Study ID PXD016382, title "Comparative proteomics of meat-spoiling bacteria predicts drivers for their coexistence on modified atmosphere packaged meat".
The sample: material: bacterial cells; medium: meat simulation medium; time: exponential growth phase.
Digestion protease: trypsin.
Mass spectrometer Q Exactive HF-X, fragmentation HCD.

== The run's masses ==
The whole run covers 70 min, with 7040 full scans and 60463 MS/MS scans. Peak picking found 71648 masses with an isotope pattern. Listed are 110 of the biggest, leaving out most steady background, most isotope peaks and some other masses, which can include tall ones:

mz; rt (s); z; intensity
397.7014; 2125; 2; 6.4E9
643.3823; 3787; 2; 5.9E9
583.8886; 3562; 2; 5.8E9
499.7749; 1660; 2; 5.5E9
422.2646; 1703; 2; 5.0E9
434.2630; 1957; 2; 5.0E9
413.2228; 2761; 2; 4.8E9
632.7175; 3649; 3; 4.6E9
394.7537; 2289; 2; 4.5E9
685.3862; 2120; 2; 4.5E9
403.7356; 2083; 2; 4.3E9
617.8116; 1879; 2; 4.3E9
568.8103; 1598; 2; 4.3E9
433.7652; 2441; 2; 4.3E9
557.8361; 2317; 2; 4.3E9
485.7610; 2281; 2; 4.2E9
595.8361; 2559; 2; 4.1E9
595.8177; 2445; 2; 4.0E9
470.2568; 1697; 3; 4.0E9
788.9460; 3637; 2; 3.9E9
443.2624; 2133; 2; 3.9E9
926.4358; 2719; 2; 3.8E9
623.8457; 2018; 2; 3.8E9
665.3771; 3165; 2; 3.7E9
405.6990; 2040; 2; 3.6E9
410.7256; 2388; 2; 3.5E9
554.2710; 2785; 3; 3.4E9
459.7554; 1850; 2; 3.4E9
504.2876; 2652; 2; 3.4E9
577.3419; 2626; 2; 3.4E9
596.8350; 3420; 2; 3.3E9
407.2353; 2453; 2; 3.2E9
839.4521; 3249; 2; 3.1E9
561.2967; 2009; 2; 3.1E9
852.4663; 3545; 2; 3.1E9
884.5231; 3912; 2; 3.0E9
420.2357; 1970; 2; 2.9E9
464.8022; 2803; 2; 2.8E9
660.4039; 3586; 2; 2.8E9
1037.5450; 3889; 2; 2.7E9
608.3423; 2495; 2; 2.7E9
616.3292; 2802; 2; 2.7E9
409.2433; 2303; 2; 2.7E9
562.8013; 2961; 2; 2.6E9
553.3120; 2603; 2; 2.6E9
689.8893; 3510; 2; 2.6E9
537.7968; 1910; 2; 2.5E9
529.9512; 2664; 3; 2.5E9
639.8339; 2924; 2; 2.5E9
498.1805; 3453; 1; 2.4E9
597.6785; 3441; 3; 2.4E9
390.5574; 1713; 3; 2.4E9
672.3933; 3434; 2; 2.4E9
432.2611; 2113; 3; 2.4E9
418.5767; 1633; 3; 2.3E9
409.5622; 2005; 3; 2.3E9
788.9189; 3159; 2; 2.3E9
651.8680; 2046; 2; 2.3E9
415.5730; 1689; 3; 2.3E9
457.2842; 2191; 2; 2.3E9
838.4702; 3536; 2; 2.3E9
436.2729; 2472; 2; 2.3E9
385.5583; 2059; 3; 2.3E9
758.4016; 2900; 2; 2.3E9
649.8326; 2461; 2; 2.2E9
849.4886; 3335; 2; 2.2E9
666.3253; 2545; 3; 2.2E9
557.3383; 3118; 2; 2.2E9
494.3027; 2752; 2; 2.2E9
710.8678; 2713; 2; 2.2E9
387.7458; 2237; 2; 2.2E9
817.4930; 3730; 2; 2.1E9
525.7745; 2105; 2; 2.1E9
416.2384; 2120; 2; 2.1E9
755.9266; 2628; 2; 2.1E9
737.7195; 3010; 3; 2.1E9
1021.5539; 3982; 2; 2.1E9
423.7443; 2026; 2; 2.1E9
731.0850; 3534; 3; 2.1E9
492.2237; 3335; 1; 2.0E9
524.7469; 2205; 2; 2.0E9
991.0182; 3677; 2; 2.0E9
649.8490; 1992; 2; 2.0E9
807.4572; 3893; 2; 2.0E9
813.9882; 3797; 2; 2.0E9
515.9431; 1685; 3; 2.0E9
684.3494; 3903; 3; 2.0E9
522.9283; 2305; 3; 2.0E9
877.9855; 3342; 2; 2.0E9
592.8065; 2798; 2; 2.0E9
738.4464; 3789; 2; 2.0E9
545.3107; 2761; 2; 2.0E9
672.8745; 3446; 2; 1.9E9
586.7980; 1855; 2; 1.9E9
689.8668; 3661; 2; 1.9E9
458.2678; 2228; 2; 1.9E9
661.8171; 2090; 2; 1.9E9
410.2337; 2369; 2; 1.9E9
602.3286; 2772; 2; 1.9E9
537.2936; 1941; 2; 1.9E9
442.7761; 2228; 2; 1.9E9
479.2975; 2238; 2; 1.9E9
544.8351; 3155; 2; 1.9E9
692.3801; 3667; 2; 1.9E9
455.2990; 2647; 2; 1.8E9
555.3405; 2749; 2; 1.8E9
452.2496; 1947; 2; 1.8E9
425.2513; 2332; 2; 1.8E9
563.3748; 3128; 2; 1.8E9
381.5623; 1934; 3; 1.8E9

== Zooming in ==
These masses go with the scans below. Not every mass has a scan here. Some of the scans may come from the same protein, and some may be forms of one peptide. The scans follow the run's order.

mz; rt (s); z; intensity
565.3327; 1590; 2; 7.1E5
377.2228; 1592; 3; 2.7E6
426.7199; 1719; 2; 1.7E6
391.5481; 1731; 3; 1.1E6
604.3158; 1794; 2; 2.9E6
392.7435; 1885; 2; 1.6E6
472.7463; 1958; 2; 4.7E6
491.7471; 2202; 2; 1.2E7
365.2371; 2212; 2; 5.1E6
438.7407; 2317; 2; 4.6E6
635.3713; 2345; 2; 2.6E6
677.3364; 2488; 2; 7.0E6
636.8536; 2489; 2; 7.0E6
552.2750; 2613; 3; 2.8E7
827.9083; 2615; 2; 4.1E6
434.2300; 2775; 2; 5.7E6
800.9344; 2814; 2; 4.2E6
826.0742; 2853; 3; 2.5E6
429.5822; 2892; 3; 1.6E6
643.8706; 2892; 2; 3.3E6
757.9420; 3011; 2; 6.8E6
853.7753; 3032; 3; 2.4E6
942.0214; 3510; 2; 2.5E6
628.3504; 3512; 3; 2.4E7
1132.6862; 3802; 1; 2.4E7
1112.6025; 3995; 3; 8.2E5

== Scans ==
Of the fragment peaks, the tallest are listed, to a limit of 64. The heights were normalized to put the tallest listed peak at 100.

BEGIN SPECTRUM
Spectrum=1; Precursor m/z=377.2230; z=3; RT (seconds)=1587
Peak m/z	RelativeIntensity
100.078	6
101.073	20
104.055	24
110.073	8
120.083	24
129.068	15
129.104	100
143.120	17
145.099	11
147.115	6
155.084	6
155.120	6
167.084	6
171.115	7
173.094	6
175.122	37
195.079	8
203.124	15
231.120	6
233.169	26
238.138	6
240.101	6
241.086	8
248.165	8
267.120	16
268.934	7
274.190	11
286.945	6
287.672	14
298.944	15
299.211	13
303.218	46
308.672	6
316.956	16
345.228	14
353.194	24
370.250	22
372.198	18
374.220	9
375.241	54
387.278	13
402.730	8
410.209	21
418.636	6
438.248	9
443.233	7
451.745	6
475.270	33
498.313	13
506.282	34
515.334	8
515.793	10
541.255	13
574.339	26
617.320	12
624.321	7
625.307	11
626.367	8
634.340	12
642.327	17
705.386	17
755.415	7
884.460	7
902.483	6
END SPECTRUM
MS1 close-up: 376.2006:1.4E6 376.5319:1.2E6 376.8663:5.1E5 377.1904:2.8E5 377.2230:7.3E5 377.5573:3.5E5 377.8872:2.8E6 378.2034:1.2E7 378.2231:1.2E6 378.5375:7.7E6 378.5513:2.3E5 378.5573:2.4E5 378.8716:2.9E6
Marked peaks: 101.073 [imm(Q)] | 110.073 [imm(H)] | 120.083 [imm(F)] | 129.104 [y1-H2O] | 147.115 [y1] | 248.165 [y2] | 375.241 [b3] | 443.233 [y7-NH3++] | 451.745 [y7++] | 515.793 [y8++] | 624.321 [y5-H2O] | 625.307 [y5-NH3] | 642.327 [y5] | 755.415 [y6] | 902.483 [y7]
Proposed peptides:
#1 VKFIQEHTK (near certain)
From: DegV family protein (CNY62_10915, A0A1D2KZS7)
Probably co-isolated: KAVAQQMTVR (3+), giving 175.122 [y1] | 274.190 [y2] | 299.211 [b3] | 370.250 [b4] | 498.313 [b5] | 506.282 [y4] | 626.367 [b6] | 634.340 [y5]

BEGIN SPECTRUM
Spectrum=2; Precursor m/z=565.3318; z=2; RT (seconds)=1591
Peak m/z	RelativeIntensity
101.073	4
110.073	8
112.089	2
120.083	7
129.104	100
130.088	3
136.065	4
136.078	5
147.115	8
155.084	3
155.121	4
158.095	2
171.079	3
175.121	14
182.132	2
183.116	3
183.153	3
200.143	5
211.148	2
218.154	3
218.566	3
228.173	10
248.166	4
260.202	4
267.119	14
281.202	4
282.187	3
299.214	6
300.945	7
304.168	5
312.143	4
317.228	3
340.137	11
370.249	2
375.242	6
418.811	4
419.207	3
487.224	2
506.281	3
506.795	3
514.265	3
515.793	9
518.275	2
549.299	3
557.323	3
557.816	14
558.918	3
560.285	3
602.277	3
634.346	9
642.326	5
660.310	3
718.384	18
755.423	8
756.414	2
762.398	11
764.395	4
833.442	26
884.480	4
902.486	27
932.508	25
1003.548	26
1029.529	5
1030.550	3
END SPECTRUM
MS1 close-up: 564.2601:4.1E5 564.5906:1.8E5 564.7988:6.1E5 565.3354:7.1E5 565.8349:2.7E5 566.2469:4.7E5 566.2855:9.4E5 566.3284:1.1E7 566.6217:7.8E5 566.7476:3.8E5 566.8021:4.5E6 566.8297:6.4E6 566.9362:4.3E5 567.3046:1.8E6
The same neutral mass as scan 1, in a different charge state and at about the same time. Shared peaks include that scan's b3, y1, y2, y5, y6, y7 and y8++.
Marked peaks: 101.073 [imm(Q)] | 110.073 [imm(H)] | 120.083 [imm(F)] | 129.104 [y1-H2O] | 130.088 [y1-NH3] | 147.115 [y1] | 211.148 [b2-NH3] | 228.173 [b2] | 248.166 [y2] | 375.242 [b3] | 506.795 [y8-H2O++] | 514.265 [y4] | 515.793 [y8++] | 642.326 [y5] | 755.423 [y6] | 884.480 [y7-H2O] | 902.486 [y7]
Proposed peptides:
#1 VKFIQEHTK (near certain)
From: DegV family protein (CNY62_10915, A0A1D2KZS7)
Probably co-isolated: KAVAQQMTVR (2+), giving 175.121 [y1] | 200.143 [b2] | 370.249 [b4] | 506.281 [y4] | 762.398 [y6] | 833.442 [y7] | 932.508 [y8] | 1003.548 [y9]

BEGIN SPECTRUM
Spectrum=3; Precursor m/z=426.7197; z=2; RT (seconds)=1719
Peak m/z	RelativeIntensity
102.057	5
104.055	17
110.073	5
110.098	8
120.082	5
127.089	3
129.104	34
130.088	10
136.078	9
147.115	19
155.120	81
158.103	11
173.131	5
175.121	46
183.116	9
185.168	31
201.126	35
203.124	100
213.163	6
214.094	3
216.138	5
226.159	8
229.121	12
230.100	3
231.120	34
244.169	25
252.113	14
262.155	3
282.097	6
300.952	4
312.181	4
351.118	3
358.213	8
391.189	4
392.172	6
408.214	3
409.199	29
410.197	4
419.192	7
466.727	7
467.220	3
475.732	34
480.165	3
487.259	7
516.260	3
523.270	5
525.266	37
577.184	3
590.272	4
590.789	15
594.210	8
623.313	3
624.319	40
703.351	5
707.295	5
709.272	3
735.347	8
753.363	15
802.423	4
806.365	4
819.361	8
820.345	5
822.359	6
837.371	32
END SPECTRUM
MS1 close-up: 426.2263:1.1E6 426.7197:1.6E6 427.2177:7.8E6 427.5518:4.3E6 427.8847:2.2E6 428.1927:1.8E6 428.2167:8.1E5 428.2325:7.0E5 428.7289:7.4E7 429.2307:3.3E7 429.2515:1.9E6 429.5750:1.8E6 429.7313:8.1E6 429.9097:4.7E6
Marked peaks: 102.057 [imm(E)] | 120.082 [imm(F)] | 175.121 [y1] | 201.126 [a2] | 229.121 [b2] | 262.155 [y2] | 523.270 [y4] | 624.319 [y5] | 735.347 [y6-H2O] | 753.363 [y6]
Proposed peptides:
#1 VETNFSR (near certain)
From: Uncharacterized protein (CNY62_12665, A0A1D2K4U7)

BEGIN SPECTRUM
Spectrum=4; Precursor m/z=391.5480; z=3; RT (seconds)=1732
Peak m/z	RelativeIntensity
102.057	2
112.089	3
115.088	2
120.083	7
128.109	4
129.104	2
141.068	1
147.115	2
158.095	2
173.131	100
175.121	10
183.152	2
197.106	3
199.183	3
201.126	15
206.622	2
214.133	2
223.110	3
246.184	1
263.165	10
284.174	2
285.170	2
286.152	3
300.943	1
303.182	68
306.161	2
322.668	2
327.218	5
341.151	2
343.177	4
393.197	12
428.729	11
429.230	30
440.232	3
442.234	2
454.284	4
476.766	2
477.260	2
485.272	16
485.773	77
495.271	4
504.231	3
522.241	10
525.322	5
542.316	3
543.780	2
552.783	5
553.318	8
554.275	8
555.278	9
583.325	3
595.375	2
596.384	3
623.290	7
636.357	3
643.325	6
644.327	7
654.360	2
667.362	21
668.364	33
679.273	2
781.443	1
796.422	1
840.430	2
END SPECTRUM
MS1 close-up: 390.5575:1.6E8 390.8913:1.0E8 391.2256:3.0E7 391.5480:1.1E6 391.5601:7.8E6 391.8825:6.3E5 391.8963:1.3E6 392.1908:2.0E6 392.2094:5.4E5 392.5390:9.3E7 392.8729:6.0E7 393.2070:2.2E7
Marked peaks: nothing assigned
Proposed peptides: no reliable match

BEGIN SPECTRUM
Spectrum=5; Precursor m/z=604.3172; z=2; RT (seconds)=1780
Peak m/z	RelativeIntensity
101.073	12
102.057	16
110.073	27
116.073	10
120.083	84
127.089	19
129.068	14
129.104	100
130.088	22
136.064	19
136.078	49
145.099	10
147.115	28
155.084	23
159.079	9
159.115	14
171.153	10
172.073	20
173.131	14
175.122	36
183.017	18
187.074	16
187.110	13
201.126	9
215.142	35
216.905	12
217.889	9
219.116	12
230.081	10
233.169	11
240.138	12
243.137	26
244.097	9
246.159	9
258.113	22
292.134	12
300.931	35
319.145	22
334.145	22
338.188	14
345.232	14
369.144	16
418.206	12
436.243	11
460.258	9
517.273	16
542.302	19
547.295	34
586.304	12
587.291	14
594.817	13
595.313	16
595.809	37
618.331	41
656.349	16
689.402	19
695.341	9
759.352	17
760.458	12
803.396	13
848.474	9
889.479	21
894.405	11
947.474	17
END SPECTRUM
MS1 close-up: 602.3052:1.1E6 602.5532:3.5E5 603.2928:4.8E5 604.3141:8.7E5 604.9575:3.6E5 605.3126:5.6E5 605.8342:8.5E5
Marked peaks: 102.057 [imm(E)] | 120.083 [imm(F)] | 172.073 [b2] | 175.122 [y1] | 246.159 [y2] | 319.145 [b3] | 334.145 [int(GFE)] | 345.232 [y3] | 436.243 [y8-H2O++] | 460.258 [y4] | 547.295 [y10++] | 595.313 [p-H2O++] | 595.809 [p-NH3++] | 689.402 [y6] | 889.479 [y8]
Proposed peptides:
#1 NGFEATKDVAR (very likely)
From: Putative hydrolase (BTBSAS_80102, A0A2X0SE46)

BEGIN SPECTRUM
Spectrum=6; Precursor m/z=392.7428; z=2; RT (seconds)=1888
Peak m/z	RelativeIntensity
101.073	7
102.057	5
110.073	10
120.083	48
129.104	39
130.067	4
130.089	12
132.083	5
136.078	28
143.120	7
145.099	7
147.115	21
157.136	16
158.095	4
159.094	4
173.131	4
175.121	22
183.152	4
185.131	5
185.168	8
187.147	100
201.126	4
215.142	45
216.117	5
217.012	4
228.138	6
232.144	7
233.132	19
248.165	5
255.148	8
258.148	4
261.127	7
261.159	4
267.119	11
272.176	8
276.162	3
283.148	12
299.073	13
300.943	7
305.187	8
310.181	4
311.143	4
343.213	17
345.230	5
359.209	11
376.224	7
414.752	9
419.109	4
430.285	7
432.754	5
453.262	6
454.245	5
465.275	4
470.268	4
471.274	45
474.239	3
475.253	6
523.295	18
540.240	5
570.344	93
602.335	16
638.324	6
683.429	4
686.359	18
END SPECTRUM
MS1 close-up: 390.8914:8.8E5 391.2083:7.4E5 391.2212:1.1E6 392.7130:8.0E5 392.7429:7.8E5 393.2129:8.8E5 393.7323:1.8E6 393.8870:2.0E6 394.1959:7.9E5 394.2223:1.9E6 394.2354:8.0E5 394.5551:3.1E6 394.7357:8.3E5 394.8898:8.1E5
Marked peaks: 101.073 [imm(Q)] | 158.095 [y1-NH3] | 175.121 [y1] | 187.147 [a2] | 215.142 [b2] | 345.230 [y3] | 570.344 [y5] | 683.429 [y6]
Proposed peptides:
#1 TLPQAVR (very likely)
From: Cell surface protein (MX635_13055, A0AAW8RCD7, Carnobacterium divergens)

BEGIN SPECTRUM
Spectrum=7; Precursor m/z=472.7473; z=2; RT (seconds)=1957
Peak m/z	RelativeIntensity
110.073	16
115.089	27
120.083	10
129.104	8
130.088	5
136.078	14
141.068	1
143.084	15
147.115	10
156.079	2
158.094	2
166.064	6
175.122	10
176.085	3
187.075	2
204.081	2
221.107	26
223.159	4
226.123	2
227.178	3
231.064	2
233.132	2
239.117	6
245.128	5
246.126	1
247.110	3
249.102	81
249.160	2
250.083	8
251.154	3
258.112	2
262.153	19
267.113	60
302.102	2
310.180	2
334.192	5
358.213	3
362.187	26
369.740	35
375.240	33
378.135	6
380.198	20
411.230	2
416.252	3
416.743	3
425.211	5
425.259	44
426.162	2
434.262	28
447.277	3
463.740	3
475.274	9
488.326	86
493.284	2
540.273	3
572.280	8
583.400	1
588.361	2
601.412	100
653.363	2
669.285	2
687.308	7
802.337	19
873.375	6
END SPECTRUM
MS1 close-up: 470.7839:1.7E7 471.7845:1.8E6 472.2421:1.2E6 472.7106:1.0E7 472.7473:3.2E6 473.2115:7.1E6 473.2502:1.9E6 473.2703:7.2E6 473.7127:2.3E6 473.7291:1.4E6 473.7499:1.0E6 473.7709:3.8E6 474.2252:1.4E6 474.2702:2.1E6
Marked peaks: 129.104 [y1-H2O] | 130.088 [y1-NH3] | 136.078 [imm(Y)] | 147.115 [y1] | 310.180 [y2] | 411.230 [y3] | 463.740 [p-H2O++] | 540.273 [y4] | 653.363 [y5]
Proposed peptides:
#1 QYIETYK (likely)
From: Uncharacterized protein (CNY62_12665, A0A1D2K4U7), if the peptide is right
Probably co-isolated: AADDFYDK (2+), giving 143.084 [b2] | 258.112 [b3] | 425.211 [y3] | 572.280 [y4] | 687.308 [y5] | 802.337 [y6] | 873.375 [y7]

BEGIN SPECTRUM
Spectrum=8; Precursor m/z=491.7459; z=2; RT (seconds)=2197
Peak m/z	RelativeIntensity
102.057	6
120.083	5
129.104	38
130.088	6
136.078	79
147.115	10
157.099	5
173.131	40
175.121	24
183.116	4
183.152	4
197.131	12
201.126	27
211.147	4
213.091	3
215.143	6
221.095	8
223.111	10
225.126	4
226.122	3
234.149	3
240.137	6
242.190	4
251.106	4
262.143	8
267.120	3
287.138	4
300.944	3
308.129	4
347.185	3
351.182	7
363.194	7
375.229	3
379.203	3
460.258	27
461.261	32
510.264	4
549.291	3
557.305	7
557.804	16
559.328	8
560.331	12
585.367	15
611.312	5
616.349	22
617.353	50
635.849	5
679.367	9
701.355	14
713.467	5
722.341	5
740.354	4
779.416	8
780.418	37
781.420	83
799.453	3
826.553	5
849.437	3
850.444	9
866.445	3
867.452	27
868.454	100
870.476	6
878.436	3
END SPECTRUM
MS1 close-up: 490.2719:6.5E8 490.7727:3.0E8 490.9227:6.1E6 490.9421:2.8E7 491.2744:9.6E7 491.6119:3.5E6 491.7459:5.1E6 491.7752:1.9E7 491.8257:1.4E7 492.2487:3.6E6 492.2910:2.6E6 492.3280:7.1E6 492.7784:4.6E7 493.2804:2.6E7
Marked peaks: 102.057 [a1] | 120.083 [imm(F)] | 129.104 [y1-H2O] | 130.088 [y1-NH3] | 147.115 [y1] | 215.143 [a2] | 225.126 [b2-H2O] | 262.143 [y2] | 363.194 [y3] | 510.264 [y4] | 611.312 [y5] | 722.341 [y6-H2O] | 740.354 [y6]
Proposed peptides:
#1 ELETFTDK (very likely)
From: Putative hydrolase (BTBSAS_80102, A0A2X0SE46)
Probably co-isolated: GVIKPIIDK (2+), giving 157.099 [b2] | 375.229 [y3] | 585.367 [y5] | 713.467 [y6] | 826.553 [y7]

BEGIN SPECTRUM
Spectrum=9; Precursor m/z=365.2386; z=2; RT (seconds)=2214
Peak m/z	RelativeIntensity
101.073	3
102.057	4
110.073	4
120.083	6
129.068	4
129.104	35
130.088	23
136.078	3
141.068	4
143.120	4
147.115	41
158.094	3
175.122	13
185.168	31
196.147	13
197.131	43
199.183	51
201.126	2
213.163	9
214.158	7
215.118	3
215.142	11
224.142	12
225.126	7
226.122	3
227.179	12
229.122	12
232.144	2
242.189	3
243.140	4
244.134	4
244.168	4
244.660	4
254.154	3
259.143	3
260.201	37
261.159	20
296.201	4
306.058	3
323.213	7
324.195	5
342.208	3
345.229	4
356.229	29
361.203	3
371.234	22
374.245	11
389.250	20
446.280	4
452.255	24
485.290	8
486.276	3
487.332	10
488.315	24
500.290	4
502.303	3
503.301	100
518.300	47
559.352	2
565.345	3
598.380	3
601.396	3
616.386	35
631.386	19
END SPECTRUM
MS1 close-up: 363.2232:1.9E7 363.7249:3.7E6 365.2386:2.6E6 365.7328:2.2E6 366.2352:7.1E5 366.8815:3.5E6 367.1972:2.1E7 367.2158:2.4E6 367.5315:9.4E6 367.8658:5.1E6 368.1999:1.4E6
Marked peaks: 158.094 [y1-NH3] | 175.122 [y1] | 199.183 [a2] | 215.118 [y2-NH3] | 227.179 [b2] | 232.144 [y2] | 345.229 [y3] | 446.280 [y4] | 485.290 [y5-H2O] | 486.276 [y5-NH3] | 503.301 [y5] | 598.380 [y6-H2O] | 616.386 [y6]
Proposed peptides:
#1 ILGTIGR (near certain)
From: MarR family transcriptional regulator (CNY62_00470, A0A291BUR8)

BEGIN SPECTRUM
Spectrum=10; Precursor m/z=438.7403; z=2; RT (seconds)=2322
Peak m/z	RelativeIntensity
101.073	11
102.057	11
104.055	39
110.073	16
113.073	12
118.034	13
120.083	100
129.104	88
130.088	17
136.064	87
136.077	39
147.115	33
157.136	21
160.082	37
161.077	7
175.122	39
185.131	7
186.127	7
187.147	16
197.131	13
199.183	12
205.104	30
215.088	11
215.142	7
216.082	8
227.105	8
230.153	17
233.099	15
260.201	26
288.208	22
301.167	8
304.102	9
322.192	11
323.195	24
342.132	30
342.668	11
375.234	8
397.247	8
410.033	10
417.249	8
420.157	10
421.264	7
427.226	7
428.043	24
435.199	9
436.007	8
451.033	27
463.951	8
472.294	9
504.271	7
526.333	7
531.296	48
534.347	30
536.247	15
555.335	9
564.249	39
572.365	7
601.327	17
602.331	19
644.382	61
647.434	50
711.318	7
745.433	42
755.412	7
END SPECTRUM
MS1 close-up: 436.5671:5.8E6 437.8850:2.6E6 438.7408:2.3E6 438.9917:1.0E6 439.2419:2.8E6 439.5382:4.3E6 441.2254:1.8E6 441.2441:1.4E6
Marked peaks: 102.057 [imm(E)] | 104.055 [imm(M)] | 175.122 [y1] | 205.104 [a2] | 215.088 [b2-H2O] | 233.099 [b2] | 288.208 [y2] | 417.249 [y3] | 531.296 [y4] | 644.382 [y5] | 745.433 [y6]
Proposed peptides:
#1 MTINEIR (near certain)
From: MarR family transcriptional regulator (CNY62_00470, A0A291BUR8)

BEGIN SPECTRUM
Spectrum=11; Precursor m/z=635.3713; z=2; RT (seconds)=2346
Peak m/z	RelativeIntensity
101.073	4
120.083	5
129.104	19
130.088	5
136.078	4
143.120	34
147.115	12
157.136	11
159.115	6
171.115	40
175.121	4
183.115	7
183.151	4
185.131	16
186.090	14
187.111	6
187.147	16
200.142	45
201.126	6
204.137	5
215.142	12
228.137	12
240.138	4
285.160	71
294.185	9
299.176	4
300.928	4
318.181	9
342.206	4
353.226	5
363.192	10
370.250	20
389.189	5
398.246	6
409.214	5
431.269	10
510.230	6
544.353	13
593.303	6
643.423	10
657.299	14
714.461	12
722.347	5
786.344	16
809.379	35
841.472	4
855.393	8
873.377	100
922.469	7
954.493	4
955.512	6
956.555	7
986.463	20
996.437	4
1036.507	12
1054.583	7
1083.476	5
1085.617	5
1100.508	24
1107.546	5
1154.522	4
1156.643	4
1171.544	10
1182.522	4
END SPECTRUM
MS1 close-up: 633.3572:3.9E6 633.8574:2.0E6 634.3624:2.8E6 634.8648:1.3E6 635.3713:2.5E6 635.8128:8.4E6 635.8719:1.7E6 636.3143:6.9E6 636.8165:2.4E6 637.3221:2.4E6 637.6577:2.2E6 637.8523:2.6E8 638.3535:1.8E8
Marked peaks: 101.073 [imm(Q)] | 129.104 [y1-H2O] | 130.088 [y1-NH3] | 147.115 [y1] | 157.136 [a2] | 185.131 [b2] | 187.111 [y2-NH3] | 204.137 [y2] | 318.181 [y3] | 431.269 [y4] | 544.353 [y5] | 643.423 [y6] | 714.461 [y7] | 1085.617 [y10] | 1156.643 [y11]
Proposed peptides:
#1 IAENQAVILNGK (very likely)
From: DNA polymerase III subunit alpha (CNY62_08770, A0A1D2LZ02)
Probably co-isolated: VANISEFM[Oxidation]SEK (2+), giving 171.115 [b2] | 285.160 [b3] | 363.192 [y3] | 398.246 [b4] | 510.230 [y4] | 657.299 [y5] | 786.344 [y6] | 873.377 [y7] | 986.463 [y8] | 1100.508 [y9] | 1171.544 [y10]

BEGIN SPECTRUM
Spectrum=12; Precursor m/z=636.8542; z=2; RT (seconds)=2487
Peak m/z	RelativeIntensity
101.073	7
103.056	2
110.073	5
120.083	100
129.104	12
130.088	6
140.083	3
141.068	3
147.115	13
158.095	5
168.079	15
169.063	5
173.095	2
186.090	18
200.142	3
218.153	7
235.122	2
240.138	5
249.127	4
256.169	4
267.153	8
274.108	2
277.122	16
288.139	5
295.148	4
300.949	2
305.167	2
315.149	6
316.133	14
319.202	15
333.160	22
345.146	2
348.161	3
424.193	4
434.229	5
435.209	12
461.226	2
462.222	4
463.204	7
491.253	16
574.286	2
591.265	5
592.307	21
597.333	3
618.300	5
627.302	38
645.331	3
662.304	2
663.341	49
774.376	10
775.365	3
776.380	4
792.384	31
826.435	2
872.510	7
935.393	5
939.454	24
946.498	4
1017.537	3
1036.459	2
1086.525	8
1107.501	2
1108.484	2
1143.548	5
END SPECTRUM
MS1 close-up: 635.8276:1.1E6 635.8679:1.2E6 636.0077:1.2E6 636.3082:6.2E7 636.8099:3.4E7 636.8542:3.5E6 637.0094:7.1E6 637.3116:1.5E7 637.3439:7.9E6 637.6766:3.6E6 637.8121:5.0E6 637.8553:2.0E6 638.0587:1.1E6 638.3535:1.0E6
Marked peaks: nothing assigned
Proposed peptides: no peptide assigned

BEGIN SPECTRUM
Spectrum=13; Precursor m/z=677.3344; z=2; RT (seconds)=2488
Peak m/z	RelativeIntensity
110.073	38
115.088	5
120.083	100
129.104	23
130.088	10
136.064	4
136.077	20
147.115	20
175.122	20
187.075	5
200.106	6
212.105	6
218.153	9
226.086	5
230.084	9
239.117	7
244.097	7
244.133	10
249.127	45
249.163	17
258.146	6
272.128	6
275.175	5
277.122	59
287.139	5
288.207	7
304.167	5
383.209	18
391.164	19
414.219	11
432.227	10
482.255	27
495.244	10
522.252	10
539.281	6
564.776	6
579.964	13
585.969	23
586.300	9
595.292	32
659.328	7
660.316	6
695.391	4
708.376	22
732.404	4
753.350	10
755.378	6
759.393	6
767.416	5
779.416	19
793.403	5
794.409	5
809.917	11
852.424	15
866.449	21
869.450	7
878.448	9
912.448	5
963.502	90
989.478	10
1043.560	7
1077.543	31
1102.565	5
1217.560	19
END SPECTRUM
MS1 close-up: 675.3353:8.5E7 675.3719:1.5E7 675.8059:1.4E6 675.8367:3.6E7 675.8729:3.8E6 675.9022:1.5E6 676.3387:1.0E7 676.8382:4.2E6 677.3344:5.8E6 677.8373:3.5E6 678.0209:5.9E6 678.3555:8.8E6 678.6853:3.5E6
Marked peaks: 120.083 [imm(F)] | 136.077 [imm(Y)] | 175.122 [y1] | 212.105 [int(NP)] | 226.086 [int(EN-H2O)] | 244.097 [int(EN)] | 249.127 [a2] | 277.122 [b2] | 287.139 [y2-NH3] | 304.167 [y2] | 391.164 [b3] | 414.219 [y3-H2O] | 432.227 [y3] | 482.255 [y8++] | 539.281 [y9++] | 595.292 [y4] | 708.376 [y5] | 779.416 [y6] | 866.449 [y7] | 963.502 [y8] | 1077.543 [y9]
Proposed peptides:
#1 FENPSAIYQER (near certain)
From: DNA polymerase III subunit alpha (CNY62_08770, A0A1D2LZ02)
Probably co-isolated: YIHTSQSILHVDDYAAAK (3+), giving 147.115 [y1] | 218.153 [y2] | 753.350 [y7] | 852.424 [y8] | 989.478 [y9] | 1043.560 [b9] | 1102.565 [y10]

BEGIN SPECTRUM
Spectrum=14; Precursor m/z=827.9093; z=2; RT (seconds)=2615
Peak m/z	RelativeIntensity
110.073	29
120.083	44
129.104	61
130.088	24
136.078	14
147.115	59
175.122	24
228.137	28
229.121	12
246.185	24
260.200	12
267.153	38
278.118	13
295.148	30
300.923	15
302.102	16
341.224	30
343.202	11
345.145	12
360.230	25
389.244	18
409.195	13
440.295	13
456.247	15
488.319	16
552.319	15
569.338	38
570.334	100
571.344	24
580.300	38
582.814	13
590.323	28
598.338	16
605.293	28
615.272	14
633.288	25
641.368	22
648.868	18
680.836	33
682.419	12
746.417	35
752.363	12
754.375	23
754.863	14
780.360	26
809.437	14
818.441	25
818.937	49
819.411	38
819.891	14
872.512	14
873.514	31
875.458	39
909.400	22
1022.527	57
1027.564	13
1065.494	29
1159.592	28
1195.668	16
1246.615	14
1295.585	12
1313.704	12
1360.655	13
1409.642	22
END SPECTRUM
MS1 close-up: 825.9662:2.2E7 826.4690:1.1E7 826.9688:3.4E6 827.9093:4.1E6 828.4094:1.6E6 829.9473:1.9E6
Marked peaks: 110.073 [imm(H)] | 120.083 [imm(F)] | 129.104 [y1-H2O] | 130.088 [y1-NH3] | 147.115 [y1] | 246.185 [y2] | 267.153 [a2] | 295.148 [b2] | 343.202 [y3-NH3] | 345.145 [int(TEN)] | 360.230 [y3] | 409.195 [b3] | 580.300 [y10++] | 590.323 [y5] | 605.293 [a5] | 615.272 [b5-H2O] | 633.288 [b5] | 680.836 [y12++] | 746.417 [y7] | 752.363 [a6] | 754.375 [y13++] | 754.863 [b13++] | 780.360 [b6] | 875.458 [y8] | 909.400 [b7] | 1022.527 [y9] | 1065.494 [b9] | 1159.592 [y10] | 1246.615 [y11] | 1295.585 [b11] | 1360.655 [y12] | 1409.642 [b12]
Proposed peptides:
#1 FFNSHFEGVTENVK (near certain)
From: DegV family protein (CNY62_10915, A0A1D2KZS7)

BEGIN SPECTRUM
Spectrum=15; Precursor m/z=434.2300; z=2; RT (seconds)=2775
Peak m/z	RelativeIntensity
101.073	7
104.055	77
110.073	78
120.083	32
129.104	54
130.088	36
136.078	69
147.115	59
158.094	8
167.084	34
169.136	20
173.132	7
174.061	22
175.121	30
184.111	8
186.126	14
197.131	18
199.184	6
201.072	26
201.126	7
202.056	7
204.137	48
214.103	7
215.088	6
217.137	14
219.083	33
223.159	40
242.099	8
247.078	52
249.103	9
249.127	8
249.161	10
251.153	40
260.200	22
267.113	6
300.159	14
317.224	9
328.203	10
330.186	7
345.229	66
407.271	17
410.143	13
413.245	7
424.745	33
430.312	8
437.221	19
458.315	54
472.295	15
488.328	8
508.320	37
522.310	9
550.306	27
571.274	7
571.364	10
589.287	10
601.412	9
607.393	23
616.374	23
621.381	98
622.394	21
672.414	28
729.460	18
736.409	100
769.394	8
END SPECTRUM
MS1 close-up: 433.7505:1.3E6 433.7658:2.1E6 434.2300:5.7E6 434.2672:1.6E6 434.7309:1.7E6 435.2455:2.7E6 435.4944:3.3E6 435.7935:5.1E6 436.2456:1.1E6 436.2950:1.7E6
Marked peaks: 104.055 [imm(M)] | 136.078 [imm(Y)] | 158.094 [y1-NH3] | 175.121 [y1] | 219.083 [a2] | 247.078 [b2] | 328.203 [y3-NH3] | 345.229 [y3] | 410.143 [b3] | 458.315 [y4] | 621.381 [y5] | 736.409 [y6]
Proposed peptides:
#1 MDYLGLR (near certain)
From: DNA polymerase III subunit alpha (CNY62_08770, A0A1D2LZ02)
Probably co-isolated: HLADLLGK (2+), giving 147.115 [y1] | 204.137 [y2] | 251.153 [b2] | 317.224 [y3] | 430.312 [y4] | 437.221 [b4] | 550.306 [b5] | 616.374 [y6] | 729.460 [y7]

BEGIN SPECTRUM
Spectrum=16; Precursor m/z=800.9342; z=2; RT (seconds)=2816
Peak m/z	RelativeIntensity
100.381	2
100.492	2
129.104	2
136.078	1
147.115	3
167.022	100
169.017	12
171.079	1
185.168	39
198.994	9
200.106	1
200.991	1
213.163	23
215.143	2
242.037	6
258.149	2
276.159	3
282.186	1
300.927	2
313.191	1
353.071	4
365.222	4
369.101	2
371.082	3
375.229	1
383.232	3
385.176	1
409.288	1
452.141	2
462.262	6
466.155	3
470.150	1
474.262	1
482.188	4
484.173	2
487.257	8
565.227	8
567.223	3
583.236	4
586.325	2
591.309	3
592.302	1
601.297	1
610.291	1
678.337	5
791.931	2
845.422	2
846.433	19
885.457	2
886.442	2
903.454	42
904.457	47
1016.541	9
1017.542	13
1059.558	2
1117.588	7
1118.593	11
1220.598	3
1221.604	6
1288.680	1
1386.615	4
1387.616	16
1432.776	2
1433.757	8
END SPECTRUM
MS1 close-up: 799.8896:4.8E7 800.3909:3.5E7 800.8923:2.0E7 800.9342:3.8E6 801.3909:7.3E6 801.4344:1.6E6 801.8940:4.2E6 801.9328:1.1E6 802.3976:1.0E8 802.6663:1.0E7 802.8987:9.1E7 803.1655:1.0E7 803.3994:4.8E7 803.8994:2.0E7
Marked peaks: 129.104 [y1-H2O] | 147.115 [y1] | 200.106 [b2] | 313.191 [b3] | 487.257 [y4] | 586.325 [y5] | 791.931 [p-H2O++] | 845.422 [y7] | 1059.558 [y9] | 1288.680 [y11]
Proposed peptides:
#1 QALTQTIMQVPQDK (very likely)
From: DNA polymerase III subunit alpha (CNY62_08770, A0A1D2LZ02)

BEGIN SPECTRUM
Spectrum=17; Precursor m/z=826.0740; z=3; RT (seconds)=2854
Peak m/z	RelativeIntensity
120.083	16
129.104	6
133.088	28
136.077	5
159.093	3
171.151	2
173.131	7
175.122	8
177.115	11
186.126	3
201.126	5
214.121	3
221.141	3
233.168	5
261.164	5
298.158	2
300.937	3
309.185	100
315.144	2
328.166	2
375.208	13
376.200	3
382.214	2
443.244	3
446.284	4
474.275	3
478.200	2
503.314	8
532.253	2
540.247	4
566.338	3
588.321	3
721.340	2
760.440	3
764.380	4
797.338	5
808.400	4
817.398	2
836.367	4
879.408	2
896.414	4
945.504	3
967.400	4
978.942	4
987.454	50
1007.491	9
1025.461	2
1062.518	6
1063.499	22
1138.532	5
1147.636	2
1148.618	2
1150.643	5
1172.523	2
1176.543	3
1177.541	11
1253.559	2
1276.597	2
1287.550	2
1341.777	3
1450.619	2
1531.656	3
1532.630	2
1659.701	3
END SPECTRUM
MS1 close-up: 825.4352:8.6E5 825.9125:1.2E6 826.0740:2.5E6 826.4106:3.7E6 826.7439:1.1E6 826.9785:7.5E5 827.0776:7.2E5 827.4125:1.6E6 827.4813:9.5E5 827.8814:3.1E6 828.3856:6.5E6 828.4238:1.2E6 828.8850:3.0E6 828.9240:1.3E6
Marked peaks: nothing assigned
Proposed peptides: no reliable match

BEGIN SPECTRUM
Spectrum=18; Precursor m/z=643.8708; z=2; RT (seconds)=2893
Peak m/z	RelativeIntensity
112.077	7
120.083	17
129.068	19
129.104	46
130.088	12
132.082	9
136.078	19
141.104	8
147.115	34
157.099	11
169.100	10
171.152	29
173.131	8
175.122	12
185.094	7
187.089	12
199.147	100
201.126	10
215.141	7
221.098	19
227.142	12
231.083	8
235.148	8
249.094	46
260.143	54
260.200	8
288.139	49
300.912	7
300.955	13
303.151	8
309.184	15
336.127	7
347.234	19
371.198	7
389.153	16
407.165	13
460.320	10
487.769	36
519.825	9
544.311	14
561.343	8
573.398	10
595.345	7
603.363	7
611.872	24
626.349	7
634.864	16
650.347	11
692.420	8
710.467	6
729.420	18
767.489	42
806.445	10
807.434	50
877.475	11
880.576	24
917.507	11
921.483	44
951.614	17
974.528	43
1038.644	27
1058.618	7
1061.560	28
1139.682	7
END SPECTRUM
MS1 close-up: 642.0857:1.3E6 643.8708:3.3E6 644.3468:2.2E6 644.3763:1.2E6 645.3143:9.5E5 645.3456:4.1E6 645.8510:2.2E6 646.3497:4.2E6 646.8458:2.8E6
Marked peaks: 129.104 [y1-H2O] | 130.088 [y1-NH3] | 147.115 [y1] | 185.094 [b2-CH4SO] | 221.098 [a2] | 231.083 [b2-H2O] | 249.094 [b2] | 260.200 [y2] | 336.127 [b3] | 347.234 [y3] | 389.153 [b4-H2O] | 407.165 [b4] | 460.320 [y4] | 519.825 [y10++] | 561.343 [y11-H2O++] | 611.872 [p-CH4SO++] | 634.864 [p-H2O++] | 710.467 [y6] | 767.489 [y7] | 880.576 [y8] | 951.614 [y9] | 1038.644 [y10]
Proposed peptides:
#1 M[Oxidation]TSAIGHLLSIK (near certain)
From: DegV family protein (CNY62_10915, A0A1D2KZS7)

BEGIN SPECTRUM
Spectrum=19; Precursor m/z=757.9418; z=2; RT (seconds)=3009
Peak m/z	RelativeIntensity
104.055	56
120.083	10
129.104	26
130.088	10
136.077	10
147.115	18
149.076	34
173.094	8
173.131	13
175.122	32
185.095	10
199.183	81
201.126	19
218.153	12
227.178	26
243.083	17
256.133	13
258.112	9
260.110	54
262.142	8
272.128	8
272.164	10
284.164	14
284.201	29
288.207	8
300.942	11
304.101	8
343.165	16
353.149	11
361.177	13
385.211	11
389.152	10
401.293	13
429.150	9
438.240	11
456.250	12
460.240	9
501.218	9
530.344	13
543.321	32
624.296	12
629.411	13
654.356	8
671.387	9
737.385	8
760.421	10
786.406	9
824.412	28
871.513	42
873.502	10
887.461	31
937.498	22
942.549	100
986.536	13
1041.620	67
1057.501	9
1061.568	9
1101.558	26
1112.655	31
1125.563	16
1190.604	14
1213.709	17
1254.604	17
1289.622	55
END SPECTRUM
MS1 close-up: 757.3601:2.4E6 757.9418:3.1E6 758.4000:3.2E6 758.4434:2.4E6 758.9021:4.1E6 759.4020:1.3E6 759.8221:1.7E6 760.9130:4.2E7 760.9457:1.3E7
Marked peaks: 173.131 [a2] | 175.122 [y1] | 201.126 [b2] | 272.164 [int(TAV)] | 284.164 [b3-H2O] | 288.207 [y2] | 361.177 [int(STTA)] | 385.211 [b4-H2O] | 401.293 [y3] | 456.250 [b5-H2O] | 629.411 [y5] | 871.513 [y7] | 942.549 [y8] | 1041.620 [y9] | 1112.655 [y10] | 1213.709 [y11]
Proposed peptides:
#1 LSTTAVANQVELIR (near certain)
From: DUF2479 domain-containing protein (CNY62_01455, A0A1D2L706)
Probably co-isolated: IIGMDVTDQPALDK (2+), giving 147.115 [y1] | 227.178 [b2] | 262.142 [y2] | 284.201 [b3] | 543.321 [y5] | 786.406 [y7] | 887.461 [y8] | 986.536 [y9] | 1101.558 [y10] | 1289.622 [y12]

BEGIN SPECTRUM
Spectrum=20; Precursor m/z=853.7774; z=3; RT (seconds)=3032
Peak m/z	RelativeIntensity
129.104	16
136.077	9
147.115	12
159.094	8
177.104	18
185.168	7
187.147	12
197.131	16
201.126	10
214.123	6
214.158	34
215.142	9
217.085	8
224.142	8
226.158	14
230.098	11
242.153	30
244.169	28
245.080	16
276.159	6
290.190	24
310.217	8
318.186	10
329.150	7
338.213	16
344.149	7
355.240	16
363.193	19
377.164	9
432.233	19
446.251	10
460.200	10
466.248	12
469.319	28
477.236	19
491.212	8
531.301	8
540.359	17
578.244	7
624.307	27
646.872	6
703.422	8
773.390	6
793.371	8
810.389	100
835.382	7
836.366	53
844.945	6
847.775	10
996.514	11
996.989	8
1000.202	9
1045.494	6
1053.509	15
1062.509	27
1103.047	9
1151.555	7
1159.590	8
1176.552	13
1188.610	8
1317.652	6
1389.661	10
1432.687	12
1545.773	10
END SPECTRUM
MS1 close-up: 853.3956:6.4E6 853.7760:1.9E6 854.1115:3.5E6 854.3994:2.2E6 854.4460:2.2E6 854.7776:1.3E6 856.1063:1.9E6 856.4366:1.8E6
Marked peaks: 129.104 [y1-H2O] | 136.077 [imm(Y)] | 147.115 [y1] | 214.158 [a2] | 224.142 [b2-H2O] | 226.158 [y2-H2O] | 242.153 [b2] | 244.169 [y2] | 329.150 [int(VND)] | 338.213 [b3-NH3] | 355.240 [b3] | 469.319 [y4] | 540.359 [y5] | 703.422 [y6] | 773.390 [y13++] | 847.775 [p-H2O+++] | 1053.509 [y18++] | 1103.047 [y19++] | 1159.590 [y20++] | 1188.610 [y10] | 1317.652 [y11] | 1432.687 [y12] | 1545.773 [y13]
Proposed peptides:
#1 QLIVNDMTVLDENDQQYAPKPK (near certain)
From: DNA polymerase III subunit alpha (CNY62_08770, A0A1D2LZ02)

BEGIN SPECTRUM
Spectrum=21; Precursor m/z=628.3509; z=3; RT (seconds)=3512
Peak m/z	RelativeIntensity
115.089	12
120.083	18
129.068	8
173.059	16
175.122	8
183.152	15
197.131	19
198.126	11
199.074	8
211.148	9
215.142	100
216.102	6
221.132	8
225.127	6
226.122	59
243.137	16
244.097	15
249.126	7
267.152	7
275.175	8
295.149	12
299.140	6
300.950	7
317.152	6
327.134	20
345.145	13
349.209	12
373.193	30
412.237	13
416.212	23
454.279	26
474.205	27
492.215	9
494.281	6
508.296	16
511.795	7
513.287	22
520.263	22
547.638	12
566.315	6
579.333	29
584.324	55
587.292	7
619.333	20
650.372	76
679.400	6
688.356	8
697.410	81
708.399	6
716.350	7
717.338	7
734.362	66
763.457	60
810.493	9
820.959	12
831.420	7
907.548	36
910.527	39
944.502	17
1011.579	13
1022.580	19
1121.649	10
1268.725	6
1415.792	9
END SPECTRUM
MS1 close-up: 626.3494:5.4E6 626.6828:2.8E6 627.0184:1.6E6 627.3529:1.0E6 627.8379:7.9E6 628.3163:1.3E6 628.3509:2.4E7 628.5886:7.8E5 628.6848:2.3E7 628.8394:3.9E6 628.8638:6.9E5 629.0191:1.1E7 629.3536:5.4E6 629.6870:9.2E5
Marked peaks: 120.083 [imm(F)] | 215.142 [a2] | 225.127 [b2-H2O] | 243.137 [b2] | 275.175 [y3] | 349.209 [y7++] | 373.193 [int(PQF)] | 412.237 [y4] | 454.279 [y9++] | 511.795 [y10++] | 513.287 [y5] | 520.263 [int(PQFF)] | 547.638 [y15+++] | 566.315 [y6-H2O] | 584.324 [y6] | 619.333 [int(PQFFV)] | 679.400 [y7-H2O] | 697.410 [y7] | 708.399 [y13++] | 734.362 [int(PQFFVD)] | 810.493 [y8] | 820.959 [y15++] | 907.548 [y9] | 1022.580 [y10] | 1121.649 [y11] | 1268.725 [y12] | 1415.792 [y13]
Proposed peptides:
#1 EIPQFFVDPIIATHAGK (near certain)
From: DegV family protein (CNY62_10915, A0A1D2KZS7)

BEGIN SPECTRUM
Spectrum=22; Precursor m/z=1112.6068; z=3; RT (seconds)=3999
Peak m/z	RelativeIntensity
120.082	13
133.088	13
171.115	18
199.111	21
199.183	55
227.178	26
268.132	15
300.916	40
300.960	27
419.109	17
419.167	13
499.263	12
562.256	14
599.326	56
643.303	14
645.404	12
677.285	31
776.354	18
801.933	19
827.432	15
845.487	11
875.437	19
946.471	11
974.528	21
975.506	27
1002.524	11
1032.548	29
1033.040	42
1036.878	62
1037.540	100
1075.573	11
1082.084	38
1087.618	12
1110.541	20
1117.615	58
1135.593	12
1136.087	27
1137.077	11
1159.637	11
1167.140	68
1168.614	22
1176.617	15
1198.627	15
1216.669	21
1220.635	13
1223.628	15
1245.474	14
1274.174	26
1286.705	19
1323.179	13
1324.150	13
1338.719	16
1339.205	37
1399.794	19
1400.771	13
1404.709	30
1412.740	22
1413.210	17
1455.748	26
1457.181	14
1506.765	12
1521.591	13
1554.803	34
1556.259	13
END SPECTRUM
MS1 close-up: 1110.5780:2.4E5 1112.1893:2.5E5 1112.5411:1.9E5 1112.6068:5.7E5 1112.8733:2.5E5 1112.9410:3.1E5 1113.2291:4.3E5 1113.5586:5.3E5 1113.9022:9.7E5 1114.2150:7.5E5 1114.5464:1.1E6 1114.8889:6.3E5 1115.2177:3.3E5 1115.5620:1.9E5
Marked peaks: 120.082 [imm(F)] | 199.183 [a2] | 227.178 [b2] | 562.256 [int(PTSFE)] | 677.285 [int(PTSFED)] | 801.933 [y14++] | 974.528 [a9] | 975.506 [y17++] | 1002.524 [b9] | 1032.548 [y18++] | 1036.878 [y28+++] | 1082.084 [y19++] | 1117.615 [y20++] | 1136.087 [b21++] | 1167.140 [y21++] | 1216.669 [y22++] | 1274.174 [y23++] | 1338.719 [y24++] | 1455.748 [y26++] | 1554.803 [y28++]
Proposed peptides:
#1 LIPTSFEDVVAVNALYRPGPMEQISTFIAR via the M+1 peak (very likely)
From: DNA polymerase III subunit alpha (CNY62_08770, A0A1D2LZ02)

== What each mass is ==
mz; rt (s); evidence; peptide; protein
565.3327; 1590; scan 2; VKFIQEHTK; DegV family protein (A0A1D2KZS7)
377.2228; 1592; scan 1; VKFIQEHTK; DegV family protein (A0A1D2KZS7)
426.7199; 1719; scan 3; VETNFSR; Uncharacterized protein (A0A1D2K4U7)
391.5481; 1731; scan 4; unlabelled; -
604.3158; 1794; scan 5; NGFEATKDVAR; Putative hydrolase (A0A2X0SE46)
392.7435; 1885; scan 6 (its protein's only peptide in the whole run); TLPQAVR; Cell surface protein (A0AAW8RCD7) (rests on one peptide)
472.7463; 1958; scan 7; QYIETYK (uncertain); Uncharacterized protein (A0A1D2K4U7), if the peptide is right
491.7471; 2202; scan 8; ELETFTDK; Putative hydrolase (A0A2X0SE46)
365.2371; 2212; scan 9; ILGTIGR; MarR family transcriptional regulator (A0A291BUR8)
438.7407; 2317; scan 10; MTINEIR; MarR family transcriptional regulator (A0A291BUR8)
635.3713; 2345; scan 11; IAENQAVILNGK; DNA polymerase III subunit alpha (A0A1D2LZ02)
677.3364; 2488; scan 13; FENPSAIYQER; DNA polymerase III subunit alpha (A0A1D2LZ02)
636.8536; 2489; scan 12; unlabelled; -
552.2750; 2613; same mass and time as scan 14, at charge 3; FFNSHFEGVTENVK; DegV family protein (A0A1D2KZS7)
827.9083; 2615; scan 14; FFNSHFEGVTENVK; DegV family protein (A0A1D2KZS7)
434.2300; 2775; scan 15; MDYLGLR; DNA polymerase III subunit alpha (A0A1D2LZ02)
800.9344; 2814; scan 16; QALTQTIMQVPQDK; DNA polymerase III subunit alpha (A0A1D2LZ02)
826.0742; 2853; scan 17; unlabelled; -
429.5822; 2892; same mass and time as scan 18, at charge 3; M[Oxidation]TSAIGHLLSIK; DegV family protein (A0A1D2KZS7)
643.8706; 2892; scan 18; M[Oxidation]TSAIGHLLSIK; DegV family protein (A0A1D2KZS7)
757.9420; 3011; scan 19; LSTTAVANQVELIR; DUF2479 domain-containing protein (A0A1D2L706)
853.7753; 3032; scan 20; QLIVNDMTVLDENDQQYAPKPK; DNA polymerase III subunit alpha (A0A1D2LZ02)
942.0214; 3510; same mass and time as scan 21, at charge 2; EIPQFFVDPIIATHAGK; DegV family protein (A0A1D2KZS7)
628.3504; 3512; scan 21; EIPQFFVDPIIATHAGK; DegV family protein (A0A1D2KZS7)
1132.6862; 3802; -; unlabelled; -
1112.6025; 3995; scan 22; LIPTSFEDVVAVNALYRPGPMEQISTFIAR via the M+1 peak; DNA polymerase III subunit alpha (A0A1D2LZ02)

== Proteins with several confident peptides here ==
- Scans 1, 2, 14, 18 and 21: 4 peptides of DegV family protein (CNY62_10915, A0A1D2KZS7). These scans cover residues 147-155, 175-186, 211-224 and 253-269 of its 279 residues.
- Scans 5 and 8: 2 peptides of Putative hydrolase (BTBSAS_80102, A0A2X0SE46). These scans cover residues 164-171 and 233-243 of its 269 residues.
- Scans 9 and 10: 2 peptides of MarR family transcriptional regulator (CNY62_00470, A0A291BUR8). These scans cover residues 1-7 and 36-42 of its 147 residues.
- Scans 11, 13, 15, 16, 20 and 22: 6 peptides of DNA polymerase III subunit alpha (CNY62_08770, A0A1D2LZ02). These scans cover residues 282-292, 521-527, 585-614, 927-940, 990-1001 and 1010-1031 of its 1098 residues.